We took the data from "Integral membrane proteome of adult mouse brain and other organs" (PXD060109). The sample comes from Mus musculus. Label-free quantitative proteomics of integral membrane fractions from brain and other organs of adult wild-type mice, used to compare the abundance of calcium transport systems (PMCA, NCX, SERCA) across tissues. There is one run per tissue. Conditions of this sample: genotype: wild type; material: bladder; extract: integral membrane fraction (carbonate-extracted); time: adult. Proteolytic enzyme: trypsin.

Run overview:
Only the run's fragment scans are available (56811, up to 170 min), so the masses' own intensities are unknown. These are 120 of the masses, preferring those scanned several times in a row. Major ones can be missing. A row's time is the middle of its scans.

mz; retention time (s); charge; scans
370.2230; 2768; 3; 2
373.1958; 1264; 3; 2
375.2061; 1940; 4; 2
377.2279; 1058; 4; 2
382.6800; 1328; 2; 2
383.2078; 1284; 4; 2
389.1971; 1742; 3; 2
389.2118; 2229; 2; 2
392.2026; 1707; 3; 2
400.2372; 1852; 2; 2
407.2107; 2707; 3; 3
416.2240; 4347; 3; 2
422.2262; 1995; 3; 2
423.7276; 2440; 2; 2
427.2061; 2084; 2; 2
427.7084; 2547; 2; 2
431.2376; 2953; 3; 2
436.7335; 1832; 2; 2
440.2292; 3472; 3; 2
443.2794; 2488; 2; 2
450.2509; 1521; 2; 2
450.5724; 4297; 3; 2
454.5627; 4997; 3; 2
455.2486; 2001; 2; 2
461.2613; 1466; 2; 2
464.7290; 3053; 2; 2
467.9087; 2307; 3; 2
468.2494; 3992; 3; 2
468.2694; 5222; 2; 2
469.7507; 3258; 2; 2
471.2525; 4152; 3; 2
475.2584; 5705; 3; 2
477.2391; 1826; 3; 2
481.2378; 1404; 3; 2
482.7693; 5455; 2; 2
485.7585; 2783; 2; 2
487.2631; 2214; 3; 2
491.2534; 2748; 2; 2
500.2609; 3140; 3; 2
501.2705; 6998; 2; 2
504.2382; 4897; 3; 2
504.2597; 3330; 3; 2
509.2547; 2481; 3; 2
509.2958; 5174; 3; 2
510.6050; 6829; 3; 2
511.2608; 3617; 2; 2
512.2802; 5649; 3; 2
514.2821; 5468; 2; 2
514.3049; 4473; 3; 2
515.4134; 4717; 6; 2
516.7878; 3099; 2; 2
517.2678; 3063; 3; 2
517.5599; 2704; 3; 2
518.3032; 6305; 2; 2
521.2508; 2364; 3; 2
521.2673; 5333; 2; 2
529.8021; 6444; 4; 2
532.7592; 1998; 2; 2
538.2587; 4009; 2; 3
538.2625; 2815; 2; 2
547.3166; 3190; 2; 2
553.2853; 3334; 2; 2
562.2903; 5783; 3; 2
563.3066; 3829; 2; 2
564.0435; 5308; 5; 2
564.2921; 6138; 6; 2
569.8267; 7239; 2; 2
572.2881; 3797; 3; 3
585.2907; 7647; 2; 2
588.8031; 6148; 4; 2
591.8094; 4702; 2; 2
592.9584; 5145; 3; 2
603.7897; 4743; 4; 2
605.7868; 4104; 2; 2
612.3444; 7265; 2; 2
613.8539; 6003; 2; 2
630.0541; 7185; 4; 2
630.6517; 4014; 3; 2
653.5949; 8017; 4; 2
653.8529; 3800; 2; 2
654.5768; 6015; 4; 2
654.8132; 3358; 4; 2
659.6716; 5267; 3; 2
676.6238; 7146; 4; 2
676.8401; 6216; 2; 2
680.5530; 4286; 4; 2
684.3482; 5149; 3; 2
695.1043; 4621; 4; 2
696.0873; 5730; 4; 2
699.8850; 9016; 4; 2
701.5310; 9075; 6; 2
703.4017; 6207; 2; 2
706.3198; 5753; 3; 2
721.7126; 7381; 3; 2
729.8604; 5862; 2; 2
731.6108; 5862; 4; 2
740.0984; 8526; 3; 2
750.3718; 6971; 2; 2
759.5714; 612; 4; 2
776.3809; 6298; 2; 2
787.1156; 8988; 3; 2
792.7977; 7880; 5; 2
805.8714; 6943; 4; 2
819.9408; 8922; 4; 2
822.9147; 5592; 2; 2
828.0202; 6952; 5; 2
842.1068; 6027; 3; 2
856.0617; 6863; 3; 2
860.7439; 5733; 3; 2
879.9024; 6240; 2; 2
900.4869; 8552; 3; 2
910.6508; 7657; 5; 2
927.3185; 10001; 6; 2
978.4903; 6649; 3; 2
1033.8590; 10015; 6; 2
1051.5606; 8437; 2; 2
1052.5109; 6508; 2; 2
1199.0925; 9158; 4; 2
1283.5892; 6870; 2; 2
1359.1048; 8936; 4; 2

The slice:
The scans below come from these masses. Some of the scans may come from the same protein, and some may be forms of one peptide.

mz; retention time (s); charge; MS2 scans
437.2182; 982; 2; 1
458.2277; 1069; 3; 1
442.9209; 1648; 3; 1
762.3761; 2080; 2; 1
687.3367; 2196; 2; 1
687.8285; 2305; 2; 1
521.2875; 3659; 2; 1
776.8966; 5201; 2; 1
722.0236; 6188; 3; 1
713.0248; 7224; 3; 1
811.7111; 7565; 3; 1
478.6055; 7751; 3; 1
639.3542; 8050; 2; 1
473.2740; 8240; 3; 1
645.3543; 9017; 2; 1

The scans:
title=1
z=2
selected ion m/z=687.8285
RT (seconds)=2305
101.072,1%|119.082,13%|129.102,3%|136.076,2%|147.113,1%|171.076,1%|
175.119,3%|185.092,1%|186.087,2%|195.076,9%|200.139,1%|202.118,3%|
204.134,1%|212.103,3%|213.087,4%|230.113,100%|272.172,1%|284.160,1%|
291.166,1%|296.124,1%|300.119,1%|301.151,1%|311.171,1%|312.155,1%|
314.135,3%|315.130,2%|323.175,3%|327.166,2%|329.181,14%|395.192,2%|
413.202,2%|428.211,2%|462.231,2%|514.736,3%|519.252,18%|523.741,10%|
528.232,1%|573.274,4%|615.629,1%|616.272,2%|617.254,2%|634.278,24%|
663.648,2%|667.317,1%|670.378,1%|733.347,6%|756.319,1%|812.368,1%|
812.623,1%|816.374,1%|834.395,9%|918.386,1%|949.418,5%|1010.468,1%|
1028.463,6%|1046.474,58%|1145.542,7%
Plausible peptides:
- TQVPDTVN[+0.9840]GGNSGK (99%)
From: Ras-related protein Rab-27B (Rab27b, Q99P58)
Peaks accounted for:
147.113 y_1 +K
204.134 y_2 +G
291.166 y_3 +S
462.231 y_5 +GN
519.252 y_6 +G
634.278 y_7 +N[+0.9840]
733.347 y_8 +V
834.395 y_9 +T
949.418 y_10 +D
1046.474 y_11 +P
523.741 y_11 2+
1145.542 y_12 +V
573.274 y_12 2+
230.113 b_2 +TQ
329.181 b_3 +V
129.102 y_1-H2O
616.272 y_7-H2O
617.254 y_7-NH3
1028.463 y_11-H2O
514.736 y_11-H2O 2+
212.103 b_2-H2O
213.087 b_2-NH3
311.171 b_3-H2O
312.155 b_3-NH3
202.118 a_2
296.124 PDT-H2O internal
314.135 PDT internal
413.202 VPDT internal
528.232 PDTVN[+0.9840] internal
101.072 imm. Q

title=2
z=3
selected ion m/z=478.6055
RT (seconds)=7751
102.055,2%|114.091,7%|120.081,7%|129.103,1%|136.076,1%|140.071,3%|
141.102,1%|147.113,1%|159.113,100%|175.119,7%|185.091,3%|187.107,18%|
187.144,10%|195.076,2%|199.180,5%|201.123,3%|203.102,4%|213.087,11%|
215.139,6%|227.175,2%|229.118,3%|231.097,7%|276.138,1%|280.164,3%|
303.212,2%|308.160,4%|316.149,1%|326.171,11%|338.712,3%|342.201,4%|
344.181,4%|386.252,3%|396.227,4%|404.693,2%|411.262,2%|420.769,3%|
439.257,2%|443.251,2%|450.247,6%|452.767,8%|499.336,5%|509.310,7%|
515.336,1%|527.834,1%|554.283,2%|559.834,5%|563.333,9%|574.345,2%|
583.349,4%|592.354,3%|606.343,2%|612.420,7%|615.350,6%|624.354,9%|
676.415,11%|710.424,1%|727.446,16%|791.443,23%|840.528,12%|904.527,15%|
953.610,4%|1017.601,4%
Plausible peptides:
- SVETLLDLIM[+15.9949]KR (99%)
From: Ras-related protein Rab-27B (Rab27b, Q99P58)
Peaks accounted for:
175.119 y_1 +R
303.212 y_2 +K
450.247 y_3 +M[+15.9949]
563.333 y_4 +I
676.415 y_5 +L
338.712 y_5 2+
791.443 y_6 +D
396.227 y_6 2+
904.527 y_7 +L
452.767 y_7 2+
1017.601 y_8 +L
509.310 y_8 2+
559.834 y_9 2+ +T
624.354 y_10 2+ +E
187.107 b_2 +SV
316.149 b_3 +E
386.252 y_3-CH4SO
499.336 y_4-CH4SO
612.420 y_5-CH4SO
727.446 y_6-CH4SO
840.528 y_7-CH4SO
420.769 y_7-CH4SO 2+
953.610 y_8-CH4SO
527.834 y_9-CH4SO 2+
592.354 y_10-CH4SO 2+
615.350 y_10-H2O 2+
159.113 a_2
187.144 TL-CO internal
199.180 LL-CO internal
201.123 VE-CO internal
203.102 ET-CO internal
213.087 ET-H2O internal
215.139 TL internal
227.175 LL internal
229.118 VE internal
231.097 ET internal
276.138 M[+15.9949]K internal
326.171 ETL-H2O internal
342.201 LLD internal
344.181 ETL internal
443.251 VETL internal
102.055 imm. E

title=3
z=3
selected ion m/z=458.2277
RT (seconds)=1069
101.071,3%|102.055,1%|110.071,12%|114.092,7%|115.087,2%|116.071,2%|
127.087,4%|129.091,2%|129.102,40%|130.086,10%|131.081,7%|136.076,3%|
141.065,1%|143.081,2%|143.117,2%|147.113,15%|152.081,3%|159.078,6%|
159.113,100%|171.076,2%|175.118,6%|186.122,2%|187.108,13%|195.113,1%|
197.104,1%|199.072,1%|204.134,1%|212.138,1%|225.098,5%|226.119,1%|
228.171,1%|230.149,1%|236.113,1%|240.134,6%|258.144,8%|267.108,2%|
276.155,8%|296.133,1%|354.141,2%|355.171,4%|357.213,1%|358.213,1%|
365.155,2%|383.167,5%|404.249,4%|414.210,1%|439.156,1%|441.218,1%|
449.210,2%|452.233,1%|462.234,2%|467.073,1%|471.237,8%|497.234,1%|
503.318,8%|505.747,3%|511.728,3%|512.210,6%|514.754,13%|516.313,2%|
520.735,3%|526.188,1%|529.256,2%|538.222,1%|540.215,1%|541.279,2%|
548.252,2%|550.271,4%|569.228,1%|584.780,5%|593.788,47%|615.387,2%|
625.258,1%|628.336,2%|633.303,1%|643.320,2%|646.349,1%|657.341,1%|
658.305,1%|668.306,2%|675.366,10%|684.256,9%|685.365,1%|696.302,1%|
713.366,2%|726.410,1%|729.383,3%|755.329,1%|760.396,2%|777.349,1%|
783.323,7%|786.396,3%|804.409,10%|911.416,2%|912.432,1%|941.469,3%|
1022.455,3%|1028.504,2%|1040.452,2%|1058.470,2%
Plausible peptides:
- SVSASHEGDVKEK (99%)
From: Delta(14)-sterol reductase LBR (Lbr, Q3U9G9)
Peaks accounted for:
147.113 y_1 +K
276.155 y_2 +E
404.249 y_3 +K
503.318 y_4 +V
675.366 y_6 +GD
804.409 y_7 +E
941.469 y_8 +H
471.237 y_8 2+
1028.504 y_9 +S
514.754 y_9 2+
550.271 y_10 2+ +A
593.788 y_11 2+ +S
643.320 y_12 2+ +V
187.108 b_2 +SV
755.329 b_8
129.102 y_1-H2O
130.086 y_1-NH3
258.144 y_2-H2O
786.396 y_7-H2O
462.234 y_8-H2O 2+
505.747 y_9-H2O 2+
584.780 y_11-H2O 2+
159.113 a_2
131.081 SA-CO internal
141.065 SA-H2O internal
159.078 SA internal
197.104 SH-CO internal
225.098 SH internal
228.171 VK internal
267.108 HE internal
296.133 ASH internal
354.141 SHE internal
357.213 VKE internal
383.167 SASH internal
439.156 HEGD internal
102.055 imm. E
110.071 imm. H

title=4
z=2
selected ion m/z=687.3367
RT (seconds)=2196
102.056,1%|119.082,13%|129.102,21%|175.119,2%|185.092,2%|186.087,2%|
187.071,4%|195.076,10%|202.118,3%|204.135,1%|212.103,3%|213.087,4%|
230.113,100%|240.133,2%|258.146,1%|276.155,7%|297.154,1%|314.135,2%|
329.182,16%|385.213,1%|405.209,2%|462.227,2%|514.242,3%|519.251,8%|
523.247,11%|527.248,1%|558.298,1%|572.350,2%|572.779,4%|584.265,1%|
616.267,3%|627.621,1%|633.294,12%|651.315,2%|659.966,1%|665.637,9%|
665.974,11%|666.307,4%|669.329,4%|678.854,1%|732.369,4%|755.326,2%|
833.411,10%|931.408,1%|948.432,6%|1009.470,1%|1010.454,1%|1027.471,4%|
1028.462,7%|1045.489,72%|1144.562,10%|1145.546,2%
Compared with scan 1, this peptide measures about 0.98 Da lighter. Recurring here: scan 1's b_2, b_3, y_2, y_5 and y_6. Moved by the same mass: scan 1's y_7 to 633.294, y_8 to 732.369, y_9 to 833.411, y_10 to 948.432, y_11 to 1045.489.
Plausible peptides:
- TQVPDTVNGGNSGK (99%)
From: Ras-related protein Rab-27B (Rab27b, Q99P58)
Peaks accounted for:
204.135 y_2 +GK
405.209 y_4 +NS
462.227 y_5 +G
519.251 y_6 +G
633.294 y_7 +N
732.369 y_8 +V
833.411 y_9 +T
948.432 y_10 +D
1045.489 y_11 +P
523.247 y_11 2+
1144.562 y_12 +V
572.779 y_12 2+
230.113 b_2 +TQ
329.182 b_3 +V
129.102 y_1-H2O
616.267 y_7-NH3
931.408 y_10-NH3
1027.471 y_11-H2O
1028.462 y_11-NH3
514.242 y_11-H2O 2+
212.103 b_2-H2O
213.087 b_2-NH3
202.118 a_2
314.135 PDT internal
527.248 PDTVN internal
584.265 PDTVNG internal

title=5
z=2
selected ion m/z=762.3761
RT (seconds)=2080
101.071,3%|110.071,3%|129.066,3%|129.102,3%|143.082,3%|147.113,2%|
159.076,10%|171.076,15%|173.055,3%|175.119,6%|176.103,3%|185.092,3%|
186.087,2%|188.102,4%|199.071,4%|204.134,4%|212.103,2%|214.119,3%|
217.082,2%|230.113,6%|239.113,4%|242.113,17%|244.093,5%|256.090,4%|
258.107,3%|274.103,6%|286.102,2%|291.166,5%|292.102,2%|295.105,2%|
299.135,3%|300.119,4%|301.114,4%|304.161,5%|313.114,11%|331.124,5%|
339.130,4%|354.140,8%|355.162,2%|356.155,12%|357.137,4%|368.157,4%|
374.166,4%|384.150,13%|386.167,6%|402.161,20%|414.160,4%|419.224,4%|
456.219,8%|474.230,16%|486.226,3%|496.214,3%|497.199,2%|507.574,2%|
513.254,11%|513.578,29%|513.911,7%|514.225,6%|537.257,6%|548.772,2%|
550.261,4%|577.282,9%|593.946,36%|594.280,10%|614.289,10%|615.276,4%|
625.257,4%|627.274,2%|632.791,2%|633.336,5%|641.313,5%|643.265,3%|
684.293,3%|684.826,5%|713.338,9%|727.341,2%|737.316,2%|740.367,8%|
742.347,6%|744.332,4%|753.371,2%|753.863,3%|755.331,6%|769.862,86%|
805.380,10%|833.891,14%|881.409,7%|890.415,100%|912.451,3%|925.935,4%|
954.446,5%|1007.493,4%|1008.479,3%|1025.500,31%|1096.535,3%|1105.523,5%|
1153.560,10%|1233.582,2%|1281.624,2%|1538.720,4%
Plausible peptides:
- RVVYDTQGADGASGK (90%)
From: Ras-related protein Rab-27B (Rab27b, Q99P58)
Peaks accounted for:
147.113 y_1 +K
204.134 y_2 +G
291.166 y_3 +S
419.224 y_5 +GA
633.336 b_5
1105.523 b_10
1233.582 b_12 +GA
129.102 y_1-H2O
753.371 precursor-H2O 2+
753.863 precursor-NH3 2+
101.071 imm. Q

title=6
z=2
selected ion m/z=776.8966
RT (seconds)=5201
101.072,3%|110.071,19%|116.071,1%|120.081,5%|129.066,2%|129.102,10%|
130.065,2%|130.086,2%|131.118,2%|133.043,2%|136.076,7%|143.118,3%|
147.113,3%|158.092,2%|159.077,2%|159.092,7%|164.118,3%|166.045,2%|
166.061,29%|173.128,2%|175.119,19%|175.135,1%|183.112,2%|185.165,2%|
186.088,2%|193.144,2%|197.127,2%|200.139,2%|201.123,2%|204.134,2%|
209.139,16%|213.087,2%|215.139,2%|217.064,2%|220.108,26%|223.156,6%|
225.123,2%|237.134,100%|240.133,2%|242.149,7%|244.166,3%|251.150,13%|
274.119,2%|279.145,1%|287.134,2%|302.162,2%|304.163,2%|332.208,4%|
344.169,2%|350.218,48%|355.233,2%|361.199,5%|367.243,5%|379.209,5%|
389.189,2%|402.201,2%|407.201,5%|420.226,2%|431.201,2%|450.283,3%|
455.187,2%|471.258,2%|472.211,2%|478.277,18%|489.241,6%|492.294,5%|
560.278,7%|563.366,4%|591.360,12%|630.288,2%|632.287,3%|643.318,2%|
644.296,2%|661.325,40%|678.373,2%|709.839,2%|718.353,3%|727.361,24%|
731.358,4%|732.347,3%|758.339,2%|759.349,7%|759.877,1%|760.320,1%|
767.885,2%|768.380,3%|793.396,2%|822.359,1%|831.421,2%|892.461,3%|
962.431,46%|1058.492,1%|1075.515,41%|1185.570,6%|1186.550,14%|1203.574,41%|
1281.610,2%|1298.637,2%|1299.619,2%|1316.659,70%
Plausible peptides:
- VHLQLWDTAGQER (99%)
From: Ras-related protein Rab-27B (Rab27b, Q99P58)
Peaks accounted for:
175.119 y_1 +R
304.163 y_2 +E
489.241 y_4 +GQ
560.278 y_5 +A
661.325 y_6 +T
962.431 y_8 +WD
1075.515 y_9 +L
1203.574 y_10 +Q
1316.659 y_11 +L
727.361 y_12 2+ +H
237.134 b_2 +VH
350.218 b_3 +L
478.277 b_4 +Q
591.360 b_5 +L
892.461 b_7 +WD
158.092 y_1-NH3
287.134 y_2-NH3
472.211 y_4-NH3
643.318 y_6-H2O
644.296 y_6-NH3
758.339 y_7-H2O
1058.492 y_9-NH3
1185.570 y_10-H2O
1186.550 y_10-NH3
1298.637 y_11-H2O
1299.619 y_11-NH3
718.353 y_12-H2O 2+
332.208 b_3-H2O
209.139 a_2
450.283 a_4
563.366 a_5
767.885 precursor-H2O 2+
768.380 precursor-NH3 2+
129.066 AG internal
186.088 GQ internal
223.156 HL-CO internal
242.149 LQ internal
251.150 HL internal
355.233 LQL internal
379.209 HLQ internal
492.294 HLQL internal
101.072 imm. Q
110.071 imm. H
159.092 imm. W

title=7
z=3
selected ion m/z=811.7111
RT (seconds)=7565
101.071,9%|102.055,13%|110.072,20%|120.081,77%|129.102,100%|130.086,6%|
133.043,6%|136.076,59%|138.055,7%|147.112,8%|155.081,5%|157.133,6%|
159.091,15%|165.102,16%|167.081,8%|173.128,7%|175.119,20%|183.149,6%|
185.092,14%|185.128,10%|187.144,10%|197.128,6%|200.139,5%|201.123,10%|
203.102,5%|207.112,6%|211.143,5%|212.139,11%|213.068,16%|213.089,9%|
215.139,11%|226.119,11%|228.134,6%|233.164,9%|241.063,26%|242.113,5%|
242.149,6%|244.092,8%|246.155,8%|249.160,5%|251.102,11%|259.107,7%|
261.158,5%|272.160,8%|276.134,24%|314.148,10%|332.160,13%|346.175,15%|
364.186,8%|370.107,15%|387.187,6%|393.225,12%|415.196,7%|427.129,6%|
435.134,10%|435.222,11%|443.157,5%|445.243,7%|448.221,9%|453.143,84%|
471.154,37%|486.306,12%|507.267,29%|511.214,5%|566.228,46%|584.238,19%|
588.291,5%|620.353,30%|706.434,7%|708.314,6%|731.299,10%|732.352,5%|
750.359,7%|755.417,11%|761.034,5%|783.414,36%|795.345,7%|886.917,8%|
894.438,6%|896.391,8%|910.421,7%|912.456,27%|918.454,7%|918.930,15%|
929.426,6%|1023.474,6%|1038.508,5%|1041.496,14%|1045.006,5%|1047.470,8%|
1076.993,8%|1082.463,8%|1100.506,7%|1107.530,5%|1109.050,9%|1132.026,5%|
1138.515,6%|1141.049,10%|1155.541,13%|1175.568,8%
Plausible peptides:
- YSIALSDIGDNENEEYLNFAR (99%)
From: NADPH oxidase 2 (Cybb, Q61093)
Peaks accounted for:
175.119 y_1 +R
246.155 y_2 +A
393.225 y_3 +F
507.267 y_4 +N
620.353 y_5 +L
783.414 y_6 +Y
912.456 y_7 +E
1041.496 y_8 +E
1155.541 y_9 +N
251.102 b_2 +YS
364.186 b_3 +I
435.222 b_4 +A
750.359 b_7 +LSD
894.438 y_7-H2O
448.221 y_7-NH3 2+
1138.515 y_9-NH3
346.175 b_3-H2O
732.352 b_7-H2O
272.160 SIA internal
387.187 ALSD internal
102.055 imm. E
120.081 imm. F
136.076 imm. Y

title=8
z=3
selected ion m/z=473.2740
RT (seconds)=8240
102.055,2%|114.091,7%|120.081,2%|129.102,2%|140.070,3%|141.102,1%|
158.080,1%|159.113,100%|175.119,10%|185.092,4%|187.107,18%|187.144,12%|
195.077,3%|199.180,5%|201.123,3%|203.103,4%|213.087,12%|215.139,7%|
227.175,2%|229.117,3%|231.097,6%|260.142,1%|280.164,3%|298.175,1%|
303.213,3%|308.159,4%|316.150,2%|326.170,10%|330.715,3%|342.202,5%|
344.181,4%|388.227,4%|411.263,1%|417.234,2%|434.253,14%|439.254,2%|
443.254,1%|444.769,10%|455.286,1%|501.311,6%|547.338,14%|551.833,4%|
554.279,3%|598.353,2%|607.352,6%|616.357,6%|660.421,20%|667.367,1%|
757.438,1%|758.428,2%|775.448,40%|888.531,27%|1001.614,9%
Against scan 2, the neutral mass is about 15.99 Da lighter. Shared peaks include that scan's b_2, b_3, y_1 and y_2. Moved by the same mass, divided by the ion's charge: scan 2's y_3 to 434.253, y_4 to 547.338, y_5 to 660.421, y_5 2+ to 330.715, y_6 to 775.448.
Plausible peptides:
- SVETLLDLIMKR (99%)
From: Ras-related protein Rab-27B (Rab27b, Q99P58)
Peaks accounted for:
175.119 y_1 +R
303.213 y_2 +K
434.253 y_3 +M
547.338 y_4 +I
660.421 y_5 +L
330.715 y_5 2+
775.448 y_6 +D
388.227 y_6 2+
888.531 y_7 +L
444.769 y_7 2+
1001.614 y_8 +L
501.311 y_8 2+
551.833 y_9 2+ +T
616.357 y_10 2+ +E
187.107 b_2 +SV
316.150 b_3 +E
757.438 y_6-H2O
758.428 y_6-NH3
607.352 y_10-H2O 2+
159.113 a_2
187.144 TL-CO internal
199.180 LL-CO internal
201.123 VE-CO internal
203.103 ET-CO internal
213.087 ET-H2O internal
215.139 TL internal
227.175 LL internal
229.117 VE internal
231.097 ET internal
260.142 MK internal
326.170 ETL-H2O internal
342.202 LLD internal
344.181 ETL internal
455.286 LLDL internal
102.055 imm. E

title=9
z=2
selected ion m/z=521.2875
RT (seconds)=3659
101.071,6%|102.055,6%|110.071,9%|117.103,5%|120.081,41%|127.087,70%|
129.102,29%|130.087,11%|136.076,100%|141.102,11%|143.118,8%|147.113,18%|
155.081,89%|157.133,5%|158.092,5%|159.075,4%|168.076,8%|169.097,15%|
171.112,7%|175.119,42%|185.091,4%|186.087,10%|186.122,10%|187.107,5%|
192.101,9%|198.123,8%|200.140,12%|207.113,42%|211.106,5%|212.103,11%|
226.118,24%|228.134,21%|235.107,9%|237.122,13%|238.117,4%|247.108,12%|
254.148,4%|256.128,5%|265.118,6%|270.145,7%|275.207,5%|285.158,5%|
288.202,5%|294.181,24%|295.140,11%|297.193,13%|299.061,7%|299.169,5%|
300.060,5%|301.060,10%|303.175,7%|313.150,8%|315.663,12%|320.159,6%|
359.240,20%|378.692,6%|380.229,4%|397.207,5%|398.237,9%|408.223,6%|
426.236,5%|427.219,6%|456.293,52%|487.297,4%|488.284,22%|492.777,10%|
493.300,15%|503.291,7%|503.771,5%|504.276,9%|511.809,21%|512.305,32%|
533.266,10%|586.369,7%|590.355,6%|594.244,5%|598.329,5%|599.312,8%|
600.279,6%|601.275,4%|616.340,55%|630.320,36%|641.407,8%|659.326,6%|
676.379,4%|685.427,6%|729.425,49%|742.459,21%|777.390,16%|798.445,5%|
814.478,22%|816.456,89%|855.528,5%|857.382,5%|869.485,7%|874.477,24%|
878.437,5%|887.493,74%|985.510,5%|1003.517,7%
Plausible peptides:
- GPASLQEAIR (99%)
From: Mitochondrial potassium channel (Ccdc51, Q3URS9)
Peaks accounted for:
175.119 y_1 +R
288.202 y_2 +I
359.240 y_3 +A
488.284 y_4 +E
616.340 y_5 +Q
729.425 y_6 +L
816.456 y_7 +S
887.493 y_8 +A
492.777 y_9 2+ +P
155.081 b_2 +GP
226.118 b_3 +A
313.150 b_4 +S
426.236 b_5 +L
158.092 y_1-NH3
598.329 y_5-H2O
599.312 y_5-NH3
798.445 y_7-H2O
869.485 y_8-H2O
295.140 b_4-H2O
408.223 b_5-H2O
127.087 a_2
198.123 a_3
285.158 a_4
398.237 a_5
238.117 PAS-H2O internal
256.128 PAS internal
101.071 imm. Q
102.055 imm. E

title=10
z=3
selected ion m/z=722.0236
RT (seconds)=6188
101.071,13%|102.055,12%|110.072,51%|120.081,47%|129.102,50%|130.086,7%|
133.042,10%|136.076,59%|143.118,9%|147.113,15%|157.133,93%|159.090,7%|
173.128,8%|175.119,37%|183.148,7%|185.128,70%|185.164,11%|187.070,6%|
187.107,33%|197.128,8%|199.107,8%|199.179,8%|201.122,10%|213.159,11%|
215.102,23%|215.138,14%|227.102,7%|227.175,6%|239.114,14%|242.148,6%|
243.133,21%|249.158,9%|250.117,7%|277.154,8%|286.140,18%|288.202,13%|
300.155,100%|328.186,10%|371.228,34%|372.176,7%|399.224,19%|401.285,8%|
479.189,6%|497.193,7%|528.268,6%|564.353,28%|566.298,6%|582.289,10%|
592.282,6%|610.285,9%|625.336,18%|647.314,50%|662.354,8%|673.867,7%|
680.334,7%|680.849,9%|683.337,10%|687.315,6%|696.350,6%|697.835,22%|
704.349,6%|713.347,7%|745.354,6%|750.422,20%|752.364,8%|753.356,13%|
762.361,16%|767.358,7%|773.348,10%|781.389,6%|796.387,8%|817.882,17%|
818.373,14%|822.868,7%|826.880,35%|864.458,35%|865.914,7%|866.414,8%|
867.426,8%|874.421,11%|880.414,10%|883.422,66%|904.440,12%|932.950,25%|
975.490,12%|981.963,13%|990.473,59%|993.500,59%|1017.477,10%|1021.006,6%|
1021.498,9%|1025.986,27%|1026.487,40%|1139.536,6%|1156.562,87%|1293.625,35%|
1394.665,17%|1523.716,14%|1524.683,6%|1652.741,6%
Plausible peptides:
- LADVLEETHYENGEYIIR (99%)
From: Isoform Beta of cGMP-dependent protein kinase 1 (Prkg1, P0C605-2) (or a close relative)
Peaks accounted for:
175.119 y_1 +R
288.202 y_2 +I
401.285 y_3 +I
564.353 y_4 +Y
750.422 y_6 +GE
864.458 y_7 +N
993.500 y_8 +E
1156.562 y_9 +Y
1293.625 y_10 +H
647.314 y_10 2+
1394.665 y_11 +T
697.835 y_11 2+
1523.716 y_12 +E
762.361 y_12 2+
1652.741 y_13 +E
826.880 y_13 2+
883.422 y_14 2+ +L
932.950 y_15 2+ +V
990.473 y_16 2+ +D
1025.986 y_17 2+ +A
185.128 b_2 +LA
300.155 b_3 +D
399.224 b_4 +V
975.490 y_8-H2O
1139.536 y_9-NH3
753.356 y_12-H2O 2+
817.882 y_13-H2O 2+
818.373 y_13-NH3 2+
874.421 y_14-H2O 2+
981.963 y_16-NH3 2+
1017.477 y_17-NH3 2+
157.133 a_2
371.228 a_4
185.164 VL-CO internal
187.070 AD internal
187.107 DV-CO internal
199.179 II-CO internal
213.159 VL internal
215.102 DV internal
215.138 LE-CO internal
227.175 II internal
239.114 TH internal
243.133 LE internal
249.158 YI-CO internal
277.154 YI internal
286.140 ADV internal
328.186 DVL internal
372.176 LEE internal
102.055 imm. E
110.072 imm. H
136.076 imm. Y
1026.487 y_17 2+ M+1

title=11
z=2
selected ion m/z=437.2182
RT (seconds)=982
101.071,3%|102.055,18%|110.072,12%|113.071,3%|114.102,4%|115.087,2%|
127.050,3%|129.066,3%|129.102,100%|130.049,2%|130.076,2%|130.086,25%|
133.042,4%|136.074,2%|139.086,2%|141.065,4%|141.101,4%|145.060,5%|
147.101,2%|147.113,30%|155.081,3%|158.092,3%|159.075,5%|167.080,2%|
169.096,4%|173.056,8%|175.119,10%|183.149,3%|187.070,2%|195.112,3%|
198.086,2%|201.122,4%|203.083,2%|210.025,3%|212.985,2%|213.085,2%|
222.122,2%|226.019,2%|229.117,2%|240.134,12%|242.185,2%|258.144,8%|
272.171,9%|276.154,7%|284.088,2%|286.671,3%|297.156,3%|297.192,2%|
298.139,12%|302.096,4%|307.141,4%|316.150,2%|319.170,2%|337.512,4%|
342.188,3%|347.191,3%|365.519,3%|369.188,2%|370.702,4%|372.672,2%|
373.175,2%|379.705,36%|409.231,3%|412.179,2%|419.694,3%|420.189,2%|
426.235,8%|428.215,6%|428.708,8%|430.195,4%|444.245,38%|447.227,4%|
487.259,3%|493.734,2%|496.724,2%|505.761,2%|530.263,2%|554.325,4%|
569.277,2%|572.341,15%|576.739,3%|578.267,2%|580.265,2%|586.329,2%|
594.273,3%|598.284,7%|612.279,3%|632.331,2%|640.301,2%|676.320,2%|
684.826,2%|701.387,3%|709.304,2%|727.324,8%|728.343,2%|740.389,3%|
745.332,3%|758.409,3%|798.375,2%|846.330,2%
Plausible peptides:
- DGEKPAEK (99%)
From: Ras-related protein Rab-27B (Rab27b, Q99P58)
Peaks accounted for:
147.113 y_1 +K
276.154 y_2 +E
347.191 y_3 +A
444.245 y_4 +P
572.341 y_5 +K
286.671 y_5 2+
701.387 y_6 +E
758.409 y_7 +G
379.705 y_7 2+
173.056 b_2 +DG
302.096 b_3 +E
430.195 b_4 +K
598.284 b_6 +PA
727.324 b_7 +E
129.102 y_1-H2O
130.086 y_1-NH3
258.144 y_2-H2O
426.235 y_4-H2O
554.325 y_5-H2O
342.188 y_6-H2O 2+
740.389 y_7-H2O
370.702 y_7-H2O 2+
284.088 b_3-H2O
412.179 b_4-H2O
580.265 b_6-H2O
709.304 b_7-H2O
145.060 a_2
428.215 precursor-H2O 2+
428.708 precursor-NH3 2+
141.101 PA-CO internal
159.075 GE-CO internal
169.096 PA internal
187.070 GE internal
297.192 KPA internal
298.139 PAE internal
102.055 imm. E

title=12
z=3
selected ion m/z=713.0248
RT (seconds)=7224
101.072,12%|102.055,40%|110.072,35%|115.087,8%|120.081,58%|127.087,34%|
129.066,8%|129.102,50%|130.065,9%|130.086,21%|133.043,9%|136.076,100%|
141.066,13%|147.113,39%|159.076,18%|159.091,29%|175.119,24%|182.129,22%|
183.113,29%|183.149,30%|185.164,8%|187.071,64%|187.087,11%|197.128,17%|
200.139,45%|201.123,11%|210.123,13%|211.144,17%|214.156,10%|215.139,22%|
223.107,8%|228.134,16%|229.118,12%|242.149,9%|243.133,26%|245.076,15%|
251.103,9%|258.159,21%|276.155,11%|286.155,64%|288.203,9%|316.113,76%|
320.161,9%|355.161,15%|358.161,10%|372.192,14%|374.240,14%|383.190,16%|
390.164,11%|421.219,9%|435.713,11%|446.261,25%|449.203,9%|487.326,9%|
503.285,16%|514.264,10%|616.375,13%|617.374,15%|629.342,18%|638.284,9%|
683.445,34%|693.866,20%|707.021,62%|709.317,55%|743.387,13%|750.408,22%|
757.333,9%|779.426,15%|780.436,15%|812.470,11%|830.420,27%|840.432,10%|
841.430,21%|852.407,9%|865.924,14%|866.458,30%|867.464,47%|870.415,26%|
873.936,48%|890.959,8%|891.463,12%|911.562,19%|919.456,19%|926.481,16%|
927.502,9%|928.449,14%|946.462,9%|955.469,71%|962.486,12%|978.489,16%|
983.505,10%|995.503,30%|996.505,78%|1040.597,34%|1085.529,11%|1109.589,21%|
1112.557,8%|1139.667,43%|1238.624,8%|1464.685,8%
Plausible peptides:
- QVYSC[+57.0215]LEGLREQLDGLEK (99%)
From: Mitochondrial potassium channel (Ccdc51, Q3URS9)
Peaks accounted for:
147.113 y_1 +K
276.155 y_2 +E
446.261 y_4 +GL
629.342 y_11 2+
693.866 y_12 2+ +E
750.408 y_13 2+ +L
830.420 y_14 2+ +C[+57.0215]
873.936 y_15 2+ +S
955.469 y_16 2+ +Y
228.134 b_2 +QV
129.102 y_1-H2O
130.086 y_1-NH3
946.462 y_16-H2O 2+
210.123 b_2-H2O
101.072 a_1
200.139 a_2
707.021 precursor-H2O 3+
102.055 imm. E
133.043 imm. C(cam)
136.076 imm. Y
Likely also present: ADEIESYLENLK/2 at m/z 712.35, with b_2 187.071, b_3 316.113, y_3 374.240, y_4 503.285, y_6 779.426, y_7 866.458, y_8 995.503

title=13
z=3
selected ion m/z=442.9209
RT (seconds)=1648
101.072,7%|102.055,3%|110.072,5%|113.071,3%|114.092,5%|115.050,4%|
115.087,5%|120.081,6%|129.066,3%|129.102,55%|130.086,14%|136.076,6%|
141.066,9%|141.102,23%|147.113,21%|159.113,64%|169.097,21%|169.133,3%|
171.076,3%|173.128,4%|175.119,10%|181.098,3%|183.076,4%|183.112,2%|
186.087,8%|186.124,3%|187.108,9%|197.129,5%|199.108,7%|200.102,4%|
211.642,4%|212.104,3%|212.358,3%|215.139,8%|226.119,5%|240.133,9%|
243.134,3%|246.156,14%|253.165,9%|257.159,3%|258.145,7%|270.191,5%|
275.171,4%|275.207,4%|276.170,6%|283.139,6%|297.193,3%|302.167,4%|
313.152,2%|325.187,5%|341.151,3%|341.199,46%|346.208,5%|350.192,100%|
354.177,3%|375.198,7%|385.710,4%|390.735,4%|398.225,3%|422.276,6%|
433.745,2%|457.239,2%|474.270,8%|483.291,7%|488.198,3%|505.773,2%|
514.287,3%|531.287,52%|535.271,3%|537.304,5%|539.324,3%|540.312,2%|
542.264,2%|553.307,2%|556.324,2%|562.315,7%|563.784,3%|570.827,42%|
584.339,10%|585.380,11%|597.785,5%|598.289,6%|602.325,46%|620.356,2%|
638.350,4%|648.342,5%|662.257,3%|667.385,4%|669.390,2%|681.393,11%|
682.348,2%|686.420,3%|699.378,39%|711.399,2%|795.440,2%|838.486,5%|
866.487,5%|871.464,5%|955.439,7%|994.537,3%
Plausible peptides:
- SVIRPATQQAQK (99%)
From: Isoform Beta of cGMP-dependent protein kinase 1 (Prkg1, P0C605-2)
Peaks accounted for:
147.113 y_1 +K
275.171 y_2 +Q
346.208 y_3 +A
474.270 y_4 +Q
602.325 y_5 +Q
871.464 y_8 +PAT
514.287 y_9 2+ +R
570.827 y_10 2+ +I
620.356 y_11 2+ +V
187.108 b_2 +SV
129.102 y_1-H2O
130.086 y_1-NH3
257.159 y_2-H2O
258.145 y_2-NH3
457.239 y_4-NH3
505.773 y_9-NH3 2+
562.315 y_10-NH3 2+
169.097 b_2-H2O
159.113 a_2
101.072 imm. Q
Likely also present: LEKDDSTDFKK/3 at m/z 442.56, with b_2 243.134, y_2 275.207, y_3 422.276, y_4 537.304, y_5 638.350, y_8 955.439

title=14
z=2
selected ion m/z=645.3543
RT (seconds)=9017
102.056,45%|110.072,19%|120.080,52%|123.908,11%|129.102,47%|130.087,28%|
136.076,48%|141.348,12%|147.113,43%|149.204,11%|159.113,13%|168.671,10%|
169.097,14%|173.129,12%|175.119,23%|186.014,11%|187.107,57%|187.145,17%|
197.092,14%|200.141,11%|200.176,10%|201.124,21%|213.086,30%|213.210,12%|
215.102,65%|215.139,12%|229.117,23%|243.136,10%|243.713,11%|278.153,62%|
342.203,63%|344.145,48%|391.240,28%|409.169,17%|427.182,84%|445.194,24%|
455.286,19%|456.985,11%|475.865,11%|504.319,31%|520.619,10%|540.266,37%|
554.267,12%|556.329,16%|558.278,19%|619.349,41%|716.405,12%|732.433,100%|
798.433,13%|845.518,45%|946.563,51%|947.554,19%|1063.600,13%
Plausible peptides:
- [+27.9949]-SVETLLDLIMK (90%)
From: Ras-related protein Rab-27B (Rab27b, Q99P58)
Peaks accounted for:
147.113 y_1 +K
278.153 y_2 +M
391.240 y_3 +I
504.319 y_4 +L
619.349 y_5 +D
732.433 y_6 +L
845.518 y_7 +L
946.563 y_8 +T
215.102 b_2 +[+27.9949]-SV
344.145 b_3 +E
445.194 b_4 +T
558.278 b_5 +L
129.102 y_1-H2O
130.087 y_1-NH3
197.092 b_2-H2O
427.182 b_4-H2O
540.266 b_5-H2O
187.107 a_2
187.145 TL-CO internal
201.124 VE-CO internal
215.139 TL internal
229.117 VE internal
342.203 LLD internal
455.286 LLDL internal
102.056 imm. E

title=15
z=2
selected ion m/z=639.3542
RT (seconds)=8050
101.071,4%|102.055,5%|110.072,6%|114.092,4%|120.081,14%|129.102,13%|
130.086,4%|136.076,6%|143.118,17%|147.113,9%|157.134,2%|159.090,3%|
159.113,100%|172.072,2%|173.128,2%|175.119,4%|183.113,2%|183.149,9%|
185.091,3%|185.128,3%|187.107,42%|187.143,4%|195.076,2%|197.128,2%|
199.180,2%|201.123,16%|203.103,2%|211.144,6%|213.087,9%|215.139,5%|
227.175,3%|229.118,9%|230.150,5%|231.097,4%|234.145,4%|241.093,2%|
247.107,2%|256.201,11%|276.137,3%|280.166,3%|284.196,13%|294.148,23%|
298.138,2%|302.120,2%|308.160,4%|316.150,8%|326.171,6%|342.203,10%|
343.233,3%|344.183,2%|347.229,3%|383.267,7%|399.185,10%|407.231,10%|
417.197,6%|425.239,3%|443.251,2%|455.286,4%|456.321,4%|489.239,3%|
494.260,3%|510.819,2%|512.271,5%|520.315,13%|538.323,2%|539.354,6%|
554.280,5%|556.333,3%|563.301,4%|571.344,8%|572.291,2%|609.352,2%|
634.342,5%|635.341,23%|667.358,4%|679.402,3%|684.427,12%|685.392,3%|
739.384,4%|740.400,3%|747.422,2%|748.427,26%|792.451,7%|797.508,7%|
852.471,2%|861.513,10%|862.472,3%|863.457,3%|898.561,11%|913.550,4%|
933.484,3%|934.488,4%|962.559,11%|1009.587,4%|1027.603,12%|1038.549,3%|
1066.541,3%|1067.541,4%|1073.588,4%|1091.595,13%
Relative to scan 2, the neutral mass is about 156.10 Da lighter. Recurring here: that scan's b_2 and b_3. Shifted by that mass: scan 2's y_2 to 147.113 (y_1 here), y_3 to 294.148 (y_2 here), y_4 to 407.231 (y_3 here), y_5 to 520.315 (y_4 here), y_6 to 635.341 (y_5 here).
Plausible peptides:
- SVETLLDLIM[+15.9949]K (99%)
From: Ras-related protein Rab-27B (Rab27b, Q99P58)
Peaks accounted for:
147.113 y_1 +K
294.148 y_2 +M[+15.9949]
407.231 y_3 +I
520.315 y_4 +L
635.341 y_5 +D
748.427 y_6 +L
861.513 y_7 +L
962.559 y_8 +T
1091.595 y_9 +E
187.107 b_2 +SV
316.150 b_3 +E
417.197 b_4 +T
129.102 y_1-H2O
130.086 y_1-NH3
230.150 y_2-CH4SO
276.137 y_2-H2O
343.233 y_3-CH4SO
456.321 y_4-CH4SO
571.344 y_5-CH4SO
684.427 y_6-CH4SO
797.508 y_7-CH4SO
898.561 y_8-CH4SO
1027.603 y_9-CH4SO
1073.588 y_9-H2O
298.138 b_3-H2O
399.185 b_4-H2O
512.271 b_5-H2O
159.113 a_2
187.143 TL-CO internal
197.128 TL-H2O internal
199.180 LL-CO internal
201.123 VE-CO internal
203.103 ET-CO internal
213.087 ET-H2O internal
215.139 TL internal
227.175 LL internal
229.118 VE internal
231.097 ET internal
326.171 ETL-H2O internal
342.203 LLD internal
344.183 ETL internal
443.251 VETL internal
455.286 LLDL internal
489.239 DLIM[+15.9949] internal
102.055 imm. E

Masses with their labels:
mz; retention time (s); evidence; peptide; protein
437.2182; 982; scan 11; DGEKPAEK; Rab27b
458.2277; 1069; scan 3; SVSASHEGDVKEK; Lbr
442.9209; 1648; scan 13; SVIRPATQQAQK; Prkg1
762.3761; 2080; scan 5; RVVYDTQGADGASGK; Rab27b
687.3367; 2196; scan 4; TQVPDTVNGGNSGK; Rab27b
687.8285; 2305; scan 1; TQVPDTVN[+0.9840]GGNSGK; Rab27b
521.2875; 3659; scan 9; GPASLQEAIR; Ccdc51
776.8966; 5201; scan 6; VHLQLWDTAGQER; Rab27b
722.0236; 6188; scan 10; LADVLEETHYENGEYIIR; Prkg1 (or a close relative)
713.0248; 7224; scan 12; QVYSC[+57.0215]LEGLREQLDGLEK; Ccdc51
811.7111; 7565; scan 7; YSIALSDIGDNENEEYLNFAR; Cybb
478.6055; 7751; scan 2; SVETLLDLIM[+15.9949]KR; Rab27b
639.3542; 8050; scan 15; SVETLLDLIM[+15.9949]K; Rab27b
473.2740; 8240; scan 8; SVETLLDLIMKR; Rab27b
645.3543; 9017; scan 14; [+27.9949]-SVETLLDLIMK; Rab27b

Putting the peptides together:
- Scans 1, 2, 4, 5, 6, 8, 11, 14 and 15: 6 peptides of Ras-related protein Rab-27B (Rab27b, Q99P58). These scans cover residues 50-64, 68-80, 173-184, 192-205 and 207-214 of its 218 residues.
- Scans 9 and 12: 2 peptides of Mitochondrial potassium channel (Ccdc51, Q3URS9). These scans cover residues 237-246 and 307-324 of its 406 residues.
- Scans 10 and 13: 2 peptides of Isoform Beta of cGMP-dependent protein kinase 1 (Prkg1, P0C605-2). These scans cover residues 51-62 and 248-265 of its 686 residues. 1 of the peptides could also come from a close relative.